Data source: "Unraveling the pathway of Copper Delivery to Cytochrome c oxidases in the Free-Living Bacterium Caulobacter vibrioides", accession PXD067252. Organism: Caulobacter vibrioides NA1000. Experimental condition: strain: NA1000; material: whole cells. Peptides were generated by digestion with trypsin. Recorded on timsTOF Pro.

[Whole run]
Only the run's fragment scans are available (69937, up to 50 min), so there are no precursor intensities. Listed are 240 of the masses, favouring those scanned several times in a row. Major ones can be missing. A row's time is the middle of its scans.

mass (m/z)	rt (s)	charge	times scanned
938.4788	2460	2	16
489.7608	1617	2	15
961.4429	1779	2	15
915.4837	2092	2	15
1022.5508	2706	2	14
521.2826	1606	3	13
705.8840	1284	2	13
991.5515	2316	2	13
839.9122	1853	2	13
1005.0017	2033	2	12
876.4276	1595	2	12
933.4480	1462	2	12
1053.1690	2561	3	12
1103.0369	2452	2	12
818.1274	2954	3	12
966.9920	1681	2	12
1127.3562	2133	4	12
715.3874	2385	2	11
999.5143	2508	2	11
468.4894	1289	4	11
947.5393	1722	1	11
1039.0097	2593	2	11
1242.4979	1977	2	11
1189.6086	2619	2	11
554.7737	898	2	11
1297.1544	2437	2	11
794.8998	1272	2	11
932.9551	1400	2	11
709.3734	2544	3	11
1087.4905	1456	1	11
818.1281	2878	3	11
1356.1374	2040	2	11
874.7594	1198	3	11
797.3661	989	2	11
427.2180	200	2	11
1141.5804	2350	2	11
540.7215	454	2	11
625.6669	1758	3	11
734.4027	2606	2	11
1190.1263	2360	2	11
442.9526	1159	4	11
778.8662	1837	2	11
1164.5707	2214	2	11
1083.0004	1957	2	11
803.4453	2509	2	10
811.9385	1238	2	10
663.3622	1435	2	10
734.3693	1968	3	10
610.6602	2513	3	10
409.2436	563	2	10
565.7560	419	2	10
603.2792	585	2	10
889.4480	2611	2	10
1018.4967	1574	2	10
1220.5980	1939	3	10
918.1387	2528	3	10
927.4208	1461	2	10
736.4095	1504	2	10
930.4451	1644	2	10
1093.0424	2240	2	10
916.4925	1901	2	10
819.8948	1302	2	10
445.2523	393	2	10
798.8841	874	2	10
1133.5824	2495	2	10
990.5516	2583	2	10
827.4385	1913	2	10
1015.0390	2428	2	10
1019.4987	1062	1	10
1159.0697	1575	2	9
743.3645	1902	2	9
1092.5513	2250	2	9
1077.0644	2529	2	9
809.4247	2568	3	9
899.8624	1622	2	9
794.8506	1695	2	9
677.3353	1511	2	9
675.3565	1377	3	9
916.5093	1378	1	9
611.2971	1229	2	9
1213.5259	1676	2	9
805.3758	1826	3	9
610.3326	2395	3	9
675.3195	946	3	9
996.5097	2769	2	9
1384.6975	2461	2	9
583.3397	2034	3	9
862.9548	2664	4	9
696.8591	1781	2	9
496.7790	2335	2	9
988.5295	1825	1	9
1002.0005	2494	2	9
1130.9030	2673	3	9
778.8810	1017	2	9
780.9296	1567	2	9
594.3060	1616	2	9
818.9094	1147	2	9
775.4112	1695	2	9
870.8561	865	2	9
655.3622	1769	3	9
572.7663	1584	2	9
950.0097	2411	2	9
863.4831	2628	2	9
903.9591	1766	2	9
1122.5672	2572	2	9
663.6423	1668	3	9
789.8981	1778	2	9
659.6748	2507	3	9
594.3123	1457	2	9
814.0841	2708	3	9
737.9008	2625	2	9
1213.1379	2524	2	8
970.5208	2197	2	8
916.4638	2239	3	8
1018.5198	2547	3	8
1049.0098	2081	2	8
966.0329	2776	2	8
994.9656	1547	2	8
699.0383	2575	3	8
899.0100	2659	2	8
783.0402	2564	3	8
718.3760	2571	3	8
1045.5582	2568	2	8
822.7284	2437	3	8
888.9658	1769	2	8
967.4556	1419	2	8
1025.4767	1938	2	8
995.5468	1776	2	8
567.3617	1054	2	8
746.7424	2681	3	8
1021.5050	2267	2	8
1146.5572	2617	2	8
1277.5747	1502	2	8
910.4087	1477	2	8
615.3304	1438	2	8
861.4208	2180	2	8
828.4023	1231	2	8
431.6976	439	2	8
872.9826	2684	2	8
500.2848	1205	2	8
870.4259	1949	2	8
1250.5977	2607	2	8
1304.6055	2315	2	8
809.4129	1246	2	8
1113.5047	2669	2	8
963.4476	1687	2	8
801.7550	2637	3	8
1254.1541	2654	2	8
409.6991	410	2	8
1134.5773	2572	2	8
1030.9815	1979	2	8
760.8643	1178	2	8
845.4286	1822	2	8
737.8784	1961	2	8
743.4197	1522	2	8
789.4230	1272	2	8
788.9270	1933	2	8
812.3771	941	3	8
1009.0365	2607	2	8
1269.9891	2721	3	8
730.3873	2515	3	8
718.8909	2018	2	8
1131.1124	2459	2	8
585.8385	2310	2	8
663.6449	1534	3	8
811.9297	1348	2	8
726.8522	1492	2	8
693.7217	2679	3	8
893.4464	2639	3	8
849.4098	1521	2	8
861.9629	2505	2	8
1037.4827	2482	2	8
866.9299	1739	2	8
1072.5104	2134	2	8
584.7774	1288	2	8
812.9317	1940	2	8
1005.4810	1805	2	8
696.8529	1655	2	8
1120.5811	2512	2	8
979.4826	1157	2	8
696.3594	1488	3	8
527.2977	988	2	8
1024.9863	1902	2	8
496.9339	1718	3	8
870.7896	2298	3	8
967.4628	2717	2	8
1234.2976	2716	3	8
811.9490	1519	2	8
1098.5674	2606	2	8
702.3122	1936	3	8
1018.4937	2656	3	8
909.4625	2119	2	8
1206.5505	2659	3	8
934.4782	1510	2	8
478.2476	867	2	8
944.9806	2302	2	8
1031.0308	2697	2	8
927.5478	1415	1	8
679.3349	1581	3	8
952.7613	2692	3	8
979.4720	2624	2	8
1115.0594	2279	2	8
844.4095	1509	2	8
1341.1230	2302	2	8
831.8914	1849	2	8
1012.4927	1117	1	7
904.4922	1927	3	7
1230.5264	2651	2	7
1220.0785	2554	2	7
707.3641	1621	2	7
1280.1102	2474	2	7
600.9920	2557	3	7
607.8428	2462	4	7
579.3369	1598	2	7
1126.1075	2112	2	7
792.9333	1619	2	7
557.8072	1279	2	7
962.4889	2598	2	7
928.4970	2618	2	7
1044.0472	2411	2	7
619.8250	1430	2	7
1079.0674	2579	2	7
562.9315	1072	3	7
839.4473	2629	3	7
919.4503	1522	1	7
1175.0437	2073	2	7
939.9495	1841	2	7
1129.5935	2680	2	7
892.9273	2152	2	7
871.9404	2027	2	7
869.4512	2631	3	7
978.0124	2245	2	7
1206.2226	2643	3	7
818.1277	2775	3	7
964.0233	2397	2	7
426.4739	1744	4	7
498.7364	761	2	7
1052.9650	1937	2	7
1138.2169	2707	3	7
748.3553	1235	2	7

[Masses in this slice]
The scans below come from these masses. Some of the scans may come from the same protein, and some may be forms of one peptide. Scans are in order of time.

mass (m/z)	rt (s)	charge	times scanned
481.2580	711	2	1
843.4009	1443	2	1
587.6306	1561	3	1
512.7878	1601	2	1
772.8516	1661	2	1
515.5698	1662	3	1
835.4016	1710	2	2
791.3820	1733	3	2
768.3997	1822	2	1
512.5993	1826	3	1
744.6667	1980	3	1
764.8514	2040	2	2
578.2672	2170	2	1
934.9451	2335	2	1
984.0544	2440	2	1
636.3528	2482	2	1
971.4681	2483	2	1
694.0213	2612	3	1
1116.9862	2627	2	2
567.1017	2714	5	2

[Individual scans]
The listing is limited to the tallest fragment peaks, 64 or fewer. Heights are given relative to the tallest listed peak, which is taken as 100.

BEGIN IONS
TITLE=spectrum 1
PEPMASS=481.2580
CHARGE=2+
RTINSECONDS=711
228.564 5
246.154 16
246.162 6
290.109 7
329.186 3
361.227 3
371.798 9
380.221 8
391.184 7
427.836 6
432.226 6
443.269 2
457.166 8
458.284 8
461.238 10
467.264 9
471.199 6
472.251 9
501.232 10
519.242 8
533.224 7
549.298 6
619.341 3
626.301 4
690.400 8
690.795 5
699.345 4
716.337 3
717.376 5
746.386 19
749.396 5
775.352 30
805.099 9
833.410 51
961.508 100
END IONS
Best match: KSGGLSADAR - 99%
From: Uncharacterized RNA methyltransferase CC_1326 (CC_1326, Q9A8M7)
Interpreted peaks:
246.154	y2
329.186	int. GLSA
432.226	y4
443.269	b5
472.251	prec-18^2
501.232	y5-18
519.242	y5
746.386	y8
833.410	y9
961.508	prec

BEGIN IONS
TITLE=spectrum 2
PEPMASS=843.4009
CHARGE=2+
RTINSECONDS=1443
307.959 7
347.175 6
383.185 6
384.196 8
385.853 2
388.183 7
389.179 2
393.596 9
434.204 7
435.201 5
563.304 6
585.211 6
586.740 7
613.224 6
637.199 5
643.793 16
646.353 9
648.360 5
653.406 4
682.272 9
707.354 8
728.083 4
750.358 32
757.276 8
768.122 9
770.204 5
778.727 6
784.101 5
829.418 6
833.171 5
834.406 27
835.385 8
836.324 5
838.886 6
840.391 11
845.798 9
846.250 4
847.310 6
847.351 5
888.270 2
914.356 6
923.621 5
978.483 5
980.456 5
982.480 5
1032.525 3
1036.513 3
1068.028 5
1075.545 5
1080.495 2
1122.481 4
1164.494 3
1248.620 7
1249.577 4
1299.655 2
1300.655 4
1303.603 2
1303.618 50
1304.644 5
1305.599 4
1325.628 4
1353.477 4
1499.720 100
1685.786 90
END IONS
Best match: GEPVGPNGGQM[Oxidation]VISGDR - 90%
From: Histidinol-phosphatase (CCNA_02335, A0A0H3CA67)
Interpreted peaks:
383.185	b4
434.204	y4
643.793	y13-17^2
646.353	y6
750.358	y15^2
834.406	prec-18^2
978.483	y9
1122.481	b12-17
1303.603	y13
1499.720	y15
1685.786	prec

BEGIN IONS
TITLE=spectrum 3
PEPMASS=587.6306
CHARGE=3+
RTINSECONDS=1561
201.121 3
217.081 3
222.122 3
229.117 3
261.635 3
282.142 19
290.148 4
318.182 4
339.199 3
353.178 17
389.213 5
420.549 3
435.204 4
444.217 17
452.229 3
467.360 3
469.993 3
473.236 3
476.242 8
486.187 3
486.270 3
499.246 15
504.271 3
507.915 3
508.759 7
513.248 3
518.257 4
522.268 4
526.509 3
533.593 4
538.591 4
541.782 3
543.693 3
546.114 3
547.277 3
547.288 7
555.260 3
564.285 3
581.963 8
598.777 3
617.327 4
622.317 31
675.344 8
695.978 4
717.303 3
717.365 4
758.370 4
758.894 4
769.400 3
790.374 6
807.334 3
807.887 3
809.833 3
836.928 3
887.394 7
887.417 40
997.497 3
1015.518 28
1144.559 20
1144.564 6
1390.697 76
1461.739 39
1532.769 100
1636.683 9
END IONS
Best match: EVAAFVEKPDQATAER - 99%
From: mannose-1-phosphate guanylyltransferase (CCNA_03733, A0A0H3CDV9)
Interpreted peaks:
201.121	a2
229.117	b2
282.142	b3-18
290.148	int. AAF
318.182	int. AFV
353.178	b4-18
435.204	y8-18^2
444.217	y8^2
476.242	y4
486.270	b9^2
518.257	b5
547.288	y5
581.963	prec-17^3
617.327	b6
622.317	y11^2
675.344	y6
758.370	y14-17^2
790.374	y7
887.417	y8
997.497	y9-18
1015.518	y9
1144.559	y10
1390.697	y12
1461.739	y13
1532.769	y14

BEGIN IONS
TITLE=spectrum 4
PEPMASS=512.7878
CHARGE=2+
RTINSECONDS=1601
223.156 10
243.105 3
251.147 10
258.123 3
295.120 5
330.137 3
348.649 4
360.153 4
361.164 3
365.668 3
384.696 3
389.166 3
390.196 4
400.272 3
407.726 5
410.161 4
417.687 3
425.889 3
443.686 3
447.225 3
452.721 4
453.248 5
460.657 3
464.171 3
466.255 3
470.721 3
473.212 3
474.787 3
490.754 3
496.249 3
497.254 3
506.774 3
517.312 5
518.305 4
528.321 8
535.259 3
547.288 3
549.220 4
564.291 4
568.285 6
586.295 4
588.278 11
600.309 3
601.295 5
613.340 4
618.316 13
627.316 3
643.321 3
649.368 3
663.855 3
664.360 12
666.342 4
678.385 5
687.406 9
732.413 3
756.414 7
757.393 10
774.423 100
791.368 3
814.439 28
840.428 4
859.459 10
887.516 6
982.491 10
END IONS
Best match: HLPIGGQFR - 95%
From: Beta-lactamase family protein (CCNA_03183, A0A0H3CE61)
Interpreted peaks:
223.156	a2
251.147	b2
453.248	int. PIGGQ
518.305	b5
564.291	y5
600.309	int. PIGGQF
757.393	y7-17
774.423	y7
887.516	y8

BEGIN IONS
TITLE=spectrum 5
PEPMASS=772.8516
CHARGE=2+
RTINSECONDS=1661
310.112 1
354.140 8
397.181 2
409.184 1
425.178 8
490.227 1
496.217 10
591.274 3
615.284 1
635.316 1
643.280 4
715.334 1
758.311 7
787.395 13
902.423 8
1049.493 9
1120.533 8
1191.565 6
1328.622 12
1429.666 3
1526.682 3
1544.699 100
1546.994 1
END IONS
Best match: DTHAAFDPVTEADR - 99%
From: Histidinol-phosphatase (CCNA_02335, A0A0H3CA67)
Interpreted peaks:
354.140	b3
397.181	a4
425.178	b4
490.227	y4
496.217	b5
591.274	y5
643.280	b6
715.334	y13^2
758.311	b7
787.395	y7
902.423	y8
1049.493	y9
1120.533	y10
1191.565	y11
1328.622	y12
1429.666	y13
1544.699	prec

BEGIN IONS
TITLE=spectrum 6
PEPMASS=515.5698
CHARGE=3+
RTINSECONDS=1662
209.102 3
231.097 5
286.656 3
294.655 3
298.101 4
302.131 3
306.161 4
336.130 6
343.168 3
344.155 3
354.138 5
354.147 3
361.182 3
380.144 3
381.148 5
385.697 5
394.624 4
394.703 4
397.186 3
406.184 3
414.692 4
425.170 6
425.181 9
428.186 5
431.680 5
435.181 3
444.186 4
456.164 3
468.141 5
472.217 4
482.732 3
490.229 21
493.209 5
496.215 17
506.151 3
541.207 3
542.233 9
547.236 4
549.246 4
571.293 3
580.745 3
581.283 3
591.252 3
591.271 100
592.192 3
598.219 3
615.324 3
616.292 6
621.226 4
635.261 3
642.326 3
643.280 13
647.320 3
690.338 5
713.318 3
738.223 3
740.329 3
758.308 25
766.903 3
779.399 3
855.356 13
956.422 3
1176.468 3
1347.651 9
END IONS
The same neutral mass as scan 5, at another charge and at about the same time. Shared peaks include scan 5's b3, b4, b5, b6, b7, y4 and y5.
Best match: DTHAAFDPVTEADR - 99%
From: Histidinol-phosphatase (CCNA_02335, A0A0H3CA67)
Interpreted peaks:
209.102	int. HA
231.097	int. TE
302.131	int. TEA
336.130	b3-18
343.168	y3-18
344.155	y3-17
354.138	b3
361.182	y3
425.181	b4
428.186	b8^2
472.217	y4-18
490.229	y4
496.215	b5
591.271	y5
643.280	b6
690.338	y6
758.308	b7
855.356	b8

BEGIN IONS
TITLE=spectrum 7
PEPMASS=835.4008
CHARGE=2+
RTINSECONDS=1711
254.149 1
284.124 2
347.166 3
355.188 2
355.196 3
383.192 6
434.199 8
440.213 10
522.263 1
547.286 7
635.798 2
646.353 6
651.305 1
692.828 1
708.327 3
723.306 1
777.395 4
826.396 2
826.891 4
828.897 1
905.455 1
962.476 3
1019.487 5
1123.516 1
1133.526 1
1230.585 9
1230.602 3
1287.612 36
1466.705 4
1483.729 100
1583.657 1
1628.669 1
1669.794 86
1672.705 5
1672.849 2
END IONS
Against scan 2, this peptide measures about 16.00 Da lighter. Shared peaks include that scan's b4, y4 and y6. Moved by the same mass: scan 2's y9 to 962.476, y13 to 1287.612, y15 to 1483.729.
Best match: GEPVGPNGGQMVISGDR - 99%
From: Histidinol-phosphatase (CCNA_02335, A0A0H3CA67)
Interpreted peaks:
254.149	int. PVG
284.124	b3
347.166	y3
355.196	a4
383.192	b4
434.199	y4
440.213	b5
522.263	int. PVGPNG
547.286	y5
635.798	y13-17^2
646.353	y6
651.305	b7
708.327	b8
777.395	y7
826.396	prec-18^2
826.891	prec-17^2
905.455	y8
962.476	y9
1019.487	y10
1123.516	b12
1133.526	y11
1230.585	y12
1287.612	y13
1466.705	y15-17
1483.729	y15
1669.794	prec

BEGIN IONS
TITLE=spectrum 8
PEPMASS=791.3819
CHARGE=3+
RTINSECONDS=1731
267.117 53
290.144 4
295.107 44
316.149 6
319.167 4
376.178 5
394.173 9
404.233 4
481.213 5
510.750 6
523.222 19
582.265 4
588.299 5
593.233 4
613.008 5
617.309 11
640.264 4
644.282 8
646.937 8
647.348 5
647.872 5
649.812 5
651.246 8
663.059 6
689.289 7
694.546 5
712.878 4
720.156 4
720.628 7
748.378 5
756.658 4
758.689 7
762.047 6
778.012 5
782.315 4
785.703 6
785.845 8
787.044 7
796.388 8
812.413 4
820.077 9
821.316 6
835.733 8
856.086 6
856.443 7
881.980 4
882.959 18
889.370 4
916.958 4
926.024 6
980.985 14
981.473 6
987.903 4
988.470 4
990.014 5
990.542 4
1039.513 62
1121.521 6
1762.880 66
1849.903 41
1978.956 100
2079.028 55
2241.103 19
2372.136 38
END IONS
Best match: MYVESPNEEAPRPVQNQLDR - 90%
From: Regulator of CtrA degradation RcdA (rcdA, A0A0H3CD07)
Interpreted peaks:
267.117	a2
290.144	y2
295.107	b2
316.149	int. VES
394.173	b3
523.222	b4
647.348	y11^2
689.289	b6-18
785.703	prec-17^3
916.958	y16-17^2
980.985	y17-18^2
981.473	y17-17^2
1039.513	y18^2
1762.880	y15
1849.903	y16
1978.956	y17
2241.103	y19

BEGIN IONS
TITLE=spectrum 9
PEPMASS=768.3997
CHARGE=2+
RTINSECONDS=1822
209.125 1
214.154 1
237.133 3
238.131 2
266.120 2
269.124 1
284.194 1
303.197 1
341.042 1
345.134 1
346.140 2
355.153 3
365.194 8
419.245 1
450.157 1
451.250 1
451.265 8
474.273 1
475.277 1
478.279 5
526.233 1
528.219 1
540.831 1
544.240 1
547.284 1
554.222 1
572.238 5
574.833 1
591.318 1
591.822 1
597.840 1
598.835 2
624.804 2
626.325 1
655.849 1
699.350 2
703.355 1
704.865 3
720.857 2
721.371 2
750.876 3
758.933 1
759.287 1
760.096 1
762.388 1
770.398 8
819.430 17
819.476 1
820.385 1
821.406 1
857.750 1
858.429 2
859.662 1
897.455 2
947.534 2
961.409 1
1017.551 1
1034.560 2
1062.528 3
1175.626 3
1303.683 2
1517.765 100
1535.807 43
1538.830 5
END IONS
Best match: QPEFSKPVGDYIR - 90%
From: Membrane-bound lytic murein transglycosylase B (CCNA_03431, A0A0H3CBK3)
Interpreted peaks:
451.265	y3
474.273	y8^2
572.238	b5-17
591.318	y10^2
591.822	y10^2+i
624.804	b11^2
655.849	y11^2
699.350	b6-18
819.430	y7
947.534	y8
1017.551	y9-17
1034.560	y9

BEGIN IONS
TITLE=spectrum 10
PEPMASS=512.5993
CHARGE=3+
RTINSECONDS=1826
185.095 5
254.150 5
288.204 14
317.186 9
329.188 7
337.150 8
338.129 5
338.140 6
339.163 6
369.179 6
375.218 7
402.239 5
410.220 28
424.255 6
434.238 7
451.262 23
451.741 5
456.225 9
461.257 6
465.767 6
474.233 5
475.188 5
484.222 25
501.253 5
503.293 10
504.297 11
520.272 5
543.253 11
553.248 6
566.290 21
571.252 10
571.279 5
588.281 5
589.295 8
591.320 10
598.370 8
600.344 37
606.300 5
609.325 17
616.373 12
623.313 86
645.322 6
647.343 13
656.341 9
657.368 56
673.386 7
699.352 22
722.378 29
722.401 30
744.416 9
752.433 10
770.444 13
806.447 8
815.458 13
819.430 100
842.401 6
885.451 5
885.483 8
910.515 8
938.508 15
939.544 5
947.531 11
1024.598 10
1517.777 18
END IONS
The same neutral mass as scan 9, in a different charge state and at about the same time. Recurring here: scan 9's y3, y7, y8 and y10^2.
Best match: QPEFSKPVGDYIR - 99%
From: Membrane-bound lytic murein transglycosylase B (CCNA_03431, A0A0H3CBK3)
Interpreted peaks:
254.150	int. PVG
288.204	y2
337.150	b3-18
338.140	b3-17
369.179	int. PVGD
410.220	y7^2
434.238	y3-17
451.262	y3
484.222	b4-18
566.290	y4
571.252	b5-18
589.295	int. PEFSK
591.320	y10^2
623.313	y5
645.322	int. PVGDYI
699.352	b6-18
722.378	y6
819.430	y7
947.531	y8

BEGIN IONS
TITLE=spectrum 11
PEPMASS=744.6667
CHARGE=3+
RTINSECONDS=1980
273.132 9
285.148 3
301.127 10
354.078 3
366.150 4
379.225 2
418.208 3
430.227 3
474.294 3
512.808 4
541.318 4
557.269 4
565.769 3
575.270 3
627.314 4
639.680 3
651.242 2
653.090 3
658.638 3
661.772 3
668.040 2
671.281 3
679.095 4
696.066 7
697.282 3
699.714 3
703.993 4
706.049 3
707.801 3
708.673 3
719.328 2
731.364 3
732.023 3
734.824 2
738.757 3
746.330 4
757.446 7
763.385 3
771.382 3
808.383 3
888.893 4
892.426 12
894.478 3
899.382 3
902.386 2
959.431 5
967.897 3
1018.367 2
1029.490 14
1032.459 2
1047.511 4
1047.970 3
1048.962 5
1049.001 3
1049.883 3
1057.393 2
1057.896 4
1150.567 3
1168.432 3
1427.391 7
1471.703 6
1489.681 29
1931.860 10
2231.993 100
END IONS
Best match: HYGVC[Carbamidomethyl]GGC[Carbamidomethyl]ALQHWAAEPYR - 90%
From: Uncharacterized RNA methyltransferase CC_1326 (CC_1326, Q9A8M7)
Interpreted peaks:
273.132	a2
301.127	b2
366.150	b7^2
418.208	y3-17
627.314	y10-17^2
661.772	b12-18^2
808.383	y14^2
892.426	y7
899.382	b16^2
1029.490	y8
1047.970	y18^2
1931.860	y17
2231.993	prec

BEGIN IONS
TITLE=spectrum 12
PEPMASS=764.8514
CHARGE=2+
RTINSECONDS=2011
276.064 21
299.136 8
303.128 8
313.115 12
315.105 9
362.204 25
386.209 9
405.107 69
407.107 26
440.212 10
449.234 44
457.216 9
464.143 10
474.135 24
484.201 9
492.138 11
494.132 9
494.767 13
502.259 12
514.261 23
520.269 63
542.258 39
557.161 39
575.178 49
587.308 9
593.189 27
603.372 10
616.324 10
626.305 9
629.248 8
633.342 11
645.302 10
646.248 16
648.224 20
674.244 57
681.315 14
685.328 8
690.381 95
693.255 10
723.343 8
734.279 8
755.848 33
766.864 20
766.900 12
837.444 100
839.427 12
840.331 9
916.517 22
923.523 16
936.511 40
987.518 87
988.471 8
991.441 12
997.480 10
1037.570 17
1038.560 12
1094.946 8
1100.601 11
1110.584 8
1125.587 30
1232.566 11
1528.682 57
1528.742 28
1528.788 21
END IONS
Best match: C[Carbamidomethyl]DESTVFGIASNTK - 99%
From: Beta-lactamase family protein (CCNA_03183, A0A0H3CE61)
Interpreted peaks:
276.064	b2
303.128	int. SNT
362.204	y3
405.107	b3
449.234	y4
464.143	a4
474.135	b4-18
492.138	b4
502.259	y5-18
520.269	y5
575.178	b5-18
593.189	b5
616.324	y6-17
674.244	b6-18
690.381	y7
755.848	prec-18^2
837.444	y8
936.511	y9
1037.570	y10

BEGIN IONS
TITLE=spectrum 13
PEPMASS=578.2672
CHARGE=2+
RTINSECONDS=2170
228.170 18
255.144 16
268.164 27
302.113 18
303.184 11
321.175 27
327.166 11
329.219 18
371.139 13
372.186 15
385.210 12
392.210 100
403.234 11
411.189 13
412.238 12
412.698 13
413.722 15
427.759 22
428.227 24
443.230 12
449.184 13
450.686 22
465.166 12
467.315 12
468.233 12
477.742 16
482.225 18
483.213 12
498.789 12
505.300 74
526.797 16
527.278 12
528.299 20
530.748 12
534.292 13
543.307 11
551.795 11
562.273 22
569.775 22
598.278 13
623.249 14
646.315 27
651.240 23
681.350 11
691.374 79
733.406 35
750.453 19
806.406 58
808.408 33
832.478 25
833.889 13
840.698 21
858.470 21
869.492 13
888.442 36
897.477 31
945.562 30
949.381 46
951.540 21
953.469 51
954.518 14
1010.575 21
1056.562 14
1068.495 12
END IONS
Best match: SDFDWIASSK - 99%
From: Beta-lactamase family protein (CCNA_03183, A0A0H3CE61)
Interpreted peaks:
321.175	y3
392.210	y4
465.166	b4
468.233	y8-18^2
505.300	y5
651.240	b5
691.374	y6
806.406	y7
953.469	y8
1068.495	y9

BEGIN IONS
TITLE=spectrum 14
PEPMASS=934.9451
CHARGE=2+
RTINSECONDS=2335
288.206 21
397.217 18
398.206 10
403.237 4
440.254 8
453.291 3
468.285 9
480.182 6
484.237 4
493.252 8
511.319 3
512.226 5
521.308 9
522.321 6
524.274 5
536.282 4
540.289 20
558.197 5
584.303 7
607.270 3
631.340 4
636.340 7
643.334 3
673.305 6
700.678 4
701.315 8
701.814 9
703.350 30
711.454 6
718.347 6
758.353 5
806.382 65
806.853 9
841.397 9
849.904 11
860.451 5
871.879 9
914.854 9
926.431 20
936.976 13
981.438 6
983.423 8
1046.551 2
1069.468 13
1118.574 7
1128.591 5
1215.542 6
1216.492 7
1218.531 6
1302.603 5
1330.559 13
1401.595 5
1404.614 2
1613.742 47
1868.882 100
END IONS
Best match: AVSPLADFSYDYHDLR - 99%
From: Beta-lactamase family protein (CCNA_03183, A0A0H3CE61)
Interpreted peaks:
288.206	y2
403.237	y3
468.285	b5
521.308	b6-18
540.289	y4
636.340	b7-18
701.315	y11^2
701.814	y11^2+i
703.350	y5
806.382	y13^2
849.904	y14^2
926.431	prec-17^2
981.438	y7
1215.542	y9
1330.559	y10
1401.595	y11
1868.882	prec

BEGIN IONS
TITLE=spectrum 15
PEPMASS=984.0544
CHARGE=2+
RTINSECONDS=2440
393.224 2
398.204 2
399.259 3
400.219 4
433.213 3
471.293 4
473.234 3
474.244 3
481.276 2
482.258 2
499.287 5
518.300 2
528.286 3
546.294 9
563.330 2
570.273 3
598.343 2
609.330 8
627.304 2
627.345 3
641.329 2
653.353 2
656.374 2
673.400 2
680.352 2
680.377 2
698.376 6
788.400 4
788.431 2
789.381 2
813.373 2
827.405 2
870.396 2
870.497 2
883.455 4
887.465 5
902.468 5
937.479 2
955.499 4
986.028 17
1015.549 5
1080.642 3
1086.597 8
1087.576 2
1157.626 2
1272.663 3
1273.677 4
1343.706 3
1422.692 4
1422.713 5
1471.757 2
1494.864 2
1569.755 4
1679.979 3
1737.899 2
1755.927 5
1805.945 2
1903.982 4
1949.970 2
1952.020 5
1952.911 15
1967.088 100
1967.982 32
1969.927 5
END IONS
Best match: TADGKPAFVPLTLPGEVVR - 90%
From: Uncharacterized RNA methyltransferase CC_1326 (CC_1326, Q9A8M7)
Interpreted peaks:
473.234	b5
641.329	b7
656.374	y6
788.400	b8
870.497	y8
887.465	b9
1080.642	y10
1494.864	y14
1679.979	y16
1967.088	prec

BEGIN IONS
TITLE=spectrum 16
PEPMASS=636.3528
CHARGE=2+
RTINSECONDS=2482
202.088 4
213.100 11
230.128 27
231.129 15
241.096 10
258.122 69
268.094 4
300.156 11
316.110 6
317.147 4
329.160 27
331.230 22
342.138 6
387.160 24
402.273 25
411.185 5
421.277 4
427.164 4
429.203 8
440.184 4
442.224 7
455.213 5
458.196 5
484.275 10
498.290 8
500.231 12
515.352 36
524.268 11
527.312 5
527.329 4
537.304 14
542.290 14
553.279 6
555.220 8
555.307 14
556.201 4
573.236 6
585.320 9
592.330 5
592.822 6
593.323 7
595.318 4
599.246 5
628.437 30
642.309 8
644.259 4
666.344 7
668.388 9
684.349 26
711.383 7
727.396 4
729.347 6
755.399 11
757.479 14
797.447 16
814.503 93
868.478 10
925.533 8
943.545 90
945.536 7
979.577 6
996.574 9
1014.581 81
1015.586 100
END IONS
Best match: AWAEGELIAALK - 99%
From: Membrane-bound lytic murein transglycosylase B (CCNA_03431, A0A0H3CBK3)
Interpreted peaks:
230.128	a2
258.122	b2
300.156	int. GEL
316.110	int. EGE
329.160	b3
331.230	y3
402.273	y4
458.196	b4
515.352	y5
628.437	y6
644.259	b6
757.479	y7
814.503	y8
925.533	y9-18
943.545	y9
996.574	y10-18
1014.581	y10
1015.586	y10+i

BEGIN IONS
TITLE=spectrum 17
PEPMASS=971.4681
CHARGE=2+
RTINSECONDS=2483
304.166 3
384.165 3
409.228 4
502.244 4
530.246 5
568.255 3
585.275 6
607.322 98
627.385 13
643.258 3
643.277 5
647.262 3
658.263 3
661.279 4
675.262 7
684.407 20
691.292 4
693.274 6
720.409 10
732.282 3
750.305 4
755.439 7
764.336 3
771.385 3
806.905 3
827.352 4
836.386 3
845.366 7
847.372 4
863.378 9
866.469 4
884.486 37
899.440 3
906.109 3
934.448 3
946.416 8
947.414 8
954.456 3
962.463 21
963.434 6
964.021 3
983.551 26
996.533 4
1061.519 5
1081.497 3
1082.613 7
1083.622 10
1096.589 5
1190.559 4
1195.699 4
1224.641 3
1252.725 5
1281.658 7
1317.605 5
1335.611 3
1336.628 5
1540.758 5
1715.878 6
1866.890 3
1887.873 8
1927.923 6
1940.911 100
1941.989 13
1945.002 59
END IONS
Best match: GSWAGAMGQTQFIPTSFR - 99%
From: Membrane-bound lytic murein transglycosylase B (CCNA_03431, A0A0H3CBK3)
Interpreted peaks:
384.165	b4-18
502.244	a6
530.246	b6
607.322	y5
643.258	b7-18
661.279	b7
720.409	y6
899.440	y16^2
934.448	y17-17^2
947.414	b10
962.463	prec-18^2
1096.589	y9
1224.641	y10
1281.658	y11
1317.605	b13-18
1335.611	b13
1540.758	y14
1866.890	y17-18

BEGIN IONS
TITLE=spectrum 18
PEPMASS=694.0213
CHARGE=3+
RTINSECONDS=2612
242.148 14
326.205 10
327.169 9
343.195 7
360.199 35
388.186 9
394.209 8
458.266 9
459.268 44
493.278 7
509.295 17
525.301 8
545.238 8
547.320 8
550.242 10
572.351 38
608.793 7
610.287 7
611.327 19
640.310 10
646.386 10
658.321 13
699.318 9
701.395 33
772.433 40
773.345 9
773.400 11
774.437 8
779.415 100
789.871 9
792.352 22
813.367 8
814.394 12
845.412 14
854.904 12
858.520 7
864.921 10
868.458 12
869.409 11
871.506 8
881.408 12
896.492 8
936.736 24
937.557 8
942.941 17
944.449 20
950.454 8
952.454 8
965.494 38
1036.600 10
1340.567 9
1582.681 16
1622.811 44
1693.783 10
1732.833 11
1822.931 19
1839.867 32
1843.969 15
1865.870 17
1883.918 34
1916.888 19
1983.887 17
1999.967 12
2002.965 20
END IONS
Best match: SGLSLGAGDLMIWPAPTHTR - 90%
From: Beta-lactamase family protein (CCNA_03183, A0A0H3CE61)
Interpreted peaks:
242.148	int. LGA
327.169	b4-18
458.266	b5
611.327	y5
779.415	y7
868.458	y16^2
965.494	y8
1622.811	y15
1822.931	y17

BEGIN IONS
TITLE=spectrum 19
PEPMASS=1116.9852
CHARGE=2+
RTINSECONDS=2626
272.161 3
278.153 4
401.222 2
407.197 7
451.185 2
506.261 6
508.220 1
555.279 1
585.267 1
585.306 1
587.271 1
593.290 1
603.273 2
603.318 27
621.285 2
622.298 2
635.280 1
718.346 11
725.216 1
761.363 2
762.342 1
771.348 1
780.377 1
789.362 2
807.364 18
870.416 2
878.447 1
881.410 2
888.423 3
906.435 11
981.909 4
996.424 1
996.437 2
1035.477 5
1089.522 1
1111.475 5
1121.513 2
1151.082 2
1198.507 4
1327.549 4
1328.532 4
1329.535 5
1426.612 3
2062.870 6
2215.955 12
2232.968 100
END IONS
Best match: GLTFSDWVESDDYDPVEMK - 99%
From: Protein tyrosine phosphatase CtpA (ctpA, A0A0H3C5L5)
Interpreted peaks:
272.161	b3
278.153	y2
401.222	b4-18
407.197	y3
451.185	int. TFSD
506.261	b5
585.306	y5-18
593.290	a6
603.273	b6-18
603.318	y5
621.285	b6
718.346	y6
789.362	b7-18
807.364	b7
878.447	a8
881.410	y7
888.423	b8-18
906.435	b8
996.437	y8
1035.477	b9
1111.475	y9
1198.507	y10
1327.549	y11
1426.612	y12
2062.870	y17
2232.968	prec

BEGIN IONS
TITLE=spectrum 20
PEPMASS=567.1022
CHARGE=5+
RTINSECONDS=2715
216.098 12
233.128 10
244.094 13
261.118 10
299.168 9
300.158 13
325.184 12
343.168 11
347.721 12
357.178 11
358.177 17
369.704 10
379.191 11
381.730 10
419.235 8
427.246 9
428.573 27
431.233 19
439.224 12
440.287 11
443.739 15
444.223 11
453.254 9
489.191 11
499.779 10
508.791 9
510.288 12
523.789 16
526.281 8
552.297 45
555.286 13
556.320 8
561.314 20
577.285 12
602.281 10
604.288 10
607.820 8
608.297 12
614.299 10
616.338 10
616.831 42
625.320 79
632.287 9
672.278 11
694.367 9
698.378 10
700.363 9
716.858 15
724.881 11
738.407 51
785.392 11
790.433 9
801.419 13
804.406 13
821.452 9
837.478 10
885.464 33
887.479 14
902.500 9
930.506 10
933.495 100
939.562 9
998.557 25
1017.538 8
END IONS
Best match: HEGRPVLGSIGQPYVNEIFIGHAGGAR - 90%
From: Histidinol-phosphatase (CCNA_02335, A0A0H3CA67)
Interpreted peaks:
216.098	int. NE-28
244.094	int. NE
343.168	y4-17
357.178	int. NEI
369.704	y8^2
431.233	y5
499.779	y10^2
523.789	b10^2
552.297	b11^2
555.286	y11-18^2
577.285	b5
607.820	b12-17^2
608.297	y7-17
616.338	b12^2
625.320	y7
738.407	y8
885.464	y9
933.495	b9
998.557	y10

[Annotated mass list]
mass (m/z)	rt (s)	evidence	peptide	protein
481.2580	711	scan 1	KSGGLSADAR	CC_1326
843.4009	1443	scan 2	GEPVGPNGGQM[Oxidation]VISGDR	Histidinol-phosphatase (A0A0H3CA67)
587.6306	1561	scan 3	EVAAFVEKPDQATAER	mannose-1-phosphate guanylyltransferase (A0A0H3CDV9)
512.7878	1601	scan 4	HLPIGGQFR	Beta-lactamase family protein (A0A0H3CE61)
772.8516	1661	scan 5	DTHAAFDPVTEADR	Histidinol-phosphatase (A0A0H3CA67)
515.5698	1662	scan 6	DTHAAFDPVTEADR	Histidinol-phosphatase (A0A0H3CA67)
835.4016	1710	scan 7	GEPVGPNGGQMVISGDR	Histidinol-phosphatase (A0A0H3CA67)
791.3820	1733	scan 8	MYVESPNEEAPRPVQNQLDR	rcdA
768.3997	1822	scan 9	QPEFSKPVGDYIR	Membrane-bound lytic murein transglycosylase B (A0A0H3CBK3)
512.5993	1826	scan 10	QPEFSKPVGDYIR	Membrane-bound lytic murein transglycosylase B (A0A0H3CBK3)
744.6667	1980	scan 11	HYGVC[Carbamidomethyl]GGC[Carbamidomethyl]ALQHWAAEPYR	CC_1326
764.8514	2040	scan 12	C[Carbamidomethyl]DESTVFGIASNTK	Beta-lactamase family protein (A0A0H3CE61)
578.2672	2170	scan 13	SDFDWIASSK	Beta-lactamase family protein (A0A0H3CE61)
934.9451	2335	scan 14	AVSPLADFSYDYHDLR	Beta-lactamase family protein (A0A0H3CE61)
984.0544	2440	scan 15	TADGKPAFVPLTLPGEVVR	CC_1326
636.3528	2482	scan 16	AWAEGELIAALK	Membrane-bound lytic murein transglycosylase B (A0A0H3CBK3)
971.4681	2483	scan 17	GSWAGAMGQTQFIPTSFR	Membrane-bound lytic murein transglycosylase B (A0A0H3CBK3)
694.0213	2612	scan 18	SGLSLGAGDLMIWPAPTHTR	Beta-lactamase family protein (A0A0H3CE61)
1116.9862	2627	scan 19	GLTFSDWVESDDYDPVEMK	ctpA
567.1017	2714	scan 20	HEGRPVLGSIGQPYVNEIFIGHAGGAR	Histidinol-phosphatase (A0A0H3CA67)

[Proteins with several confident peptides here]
- Scans 1, 11 and 15: 3 peptides of Uncharacterized RNA methyltransferase CC_1326 (CC_1326, Q9A8M7). These scans cover residues 19-37, 64-82 and 197-206 of its 415 residues.
- Scans 2, 5, 6, 7 and 20: 3 peptides of Histidinol-phosphatase (CCNA_02335, A0A0H3CA67). These scans cover residues 48-61, 122-148 and 247-263 of its 278 residues.
- Scans 4, 12, 13, 14 and 18: 5 peptides of Beta-lactamase family protein (CCNA_03183, A0A0H3CE61). These scans cover residues 82-95, 145-164, 173-181, 396-405 and 516-531 of its 536 residues.
- Scans 9, 10, 16 and 17: 3 peptides of Membrane-bound lytic murein transglycosylase B (CCNA_03431, A0A0H3CBK3). These scans cover residues 100-112, 181-192 and 206-223 of its 433 residues.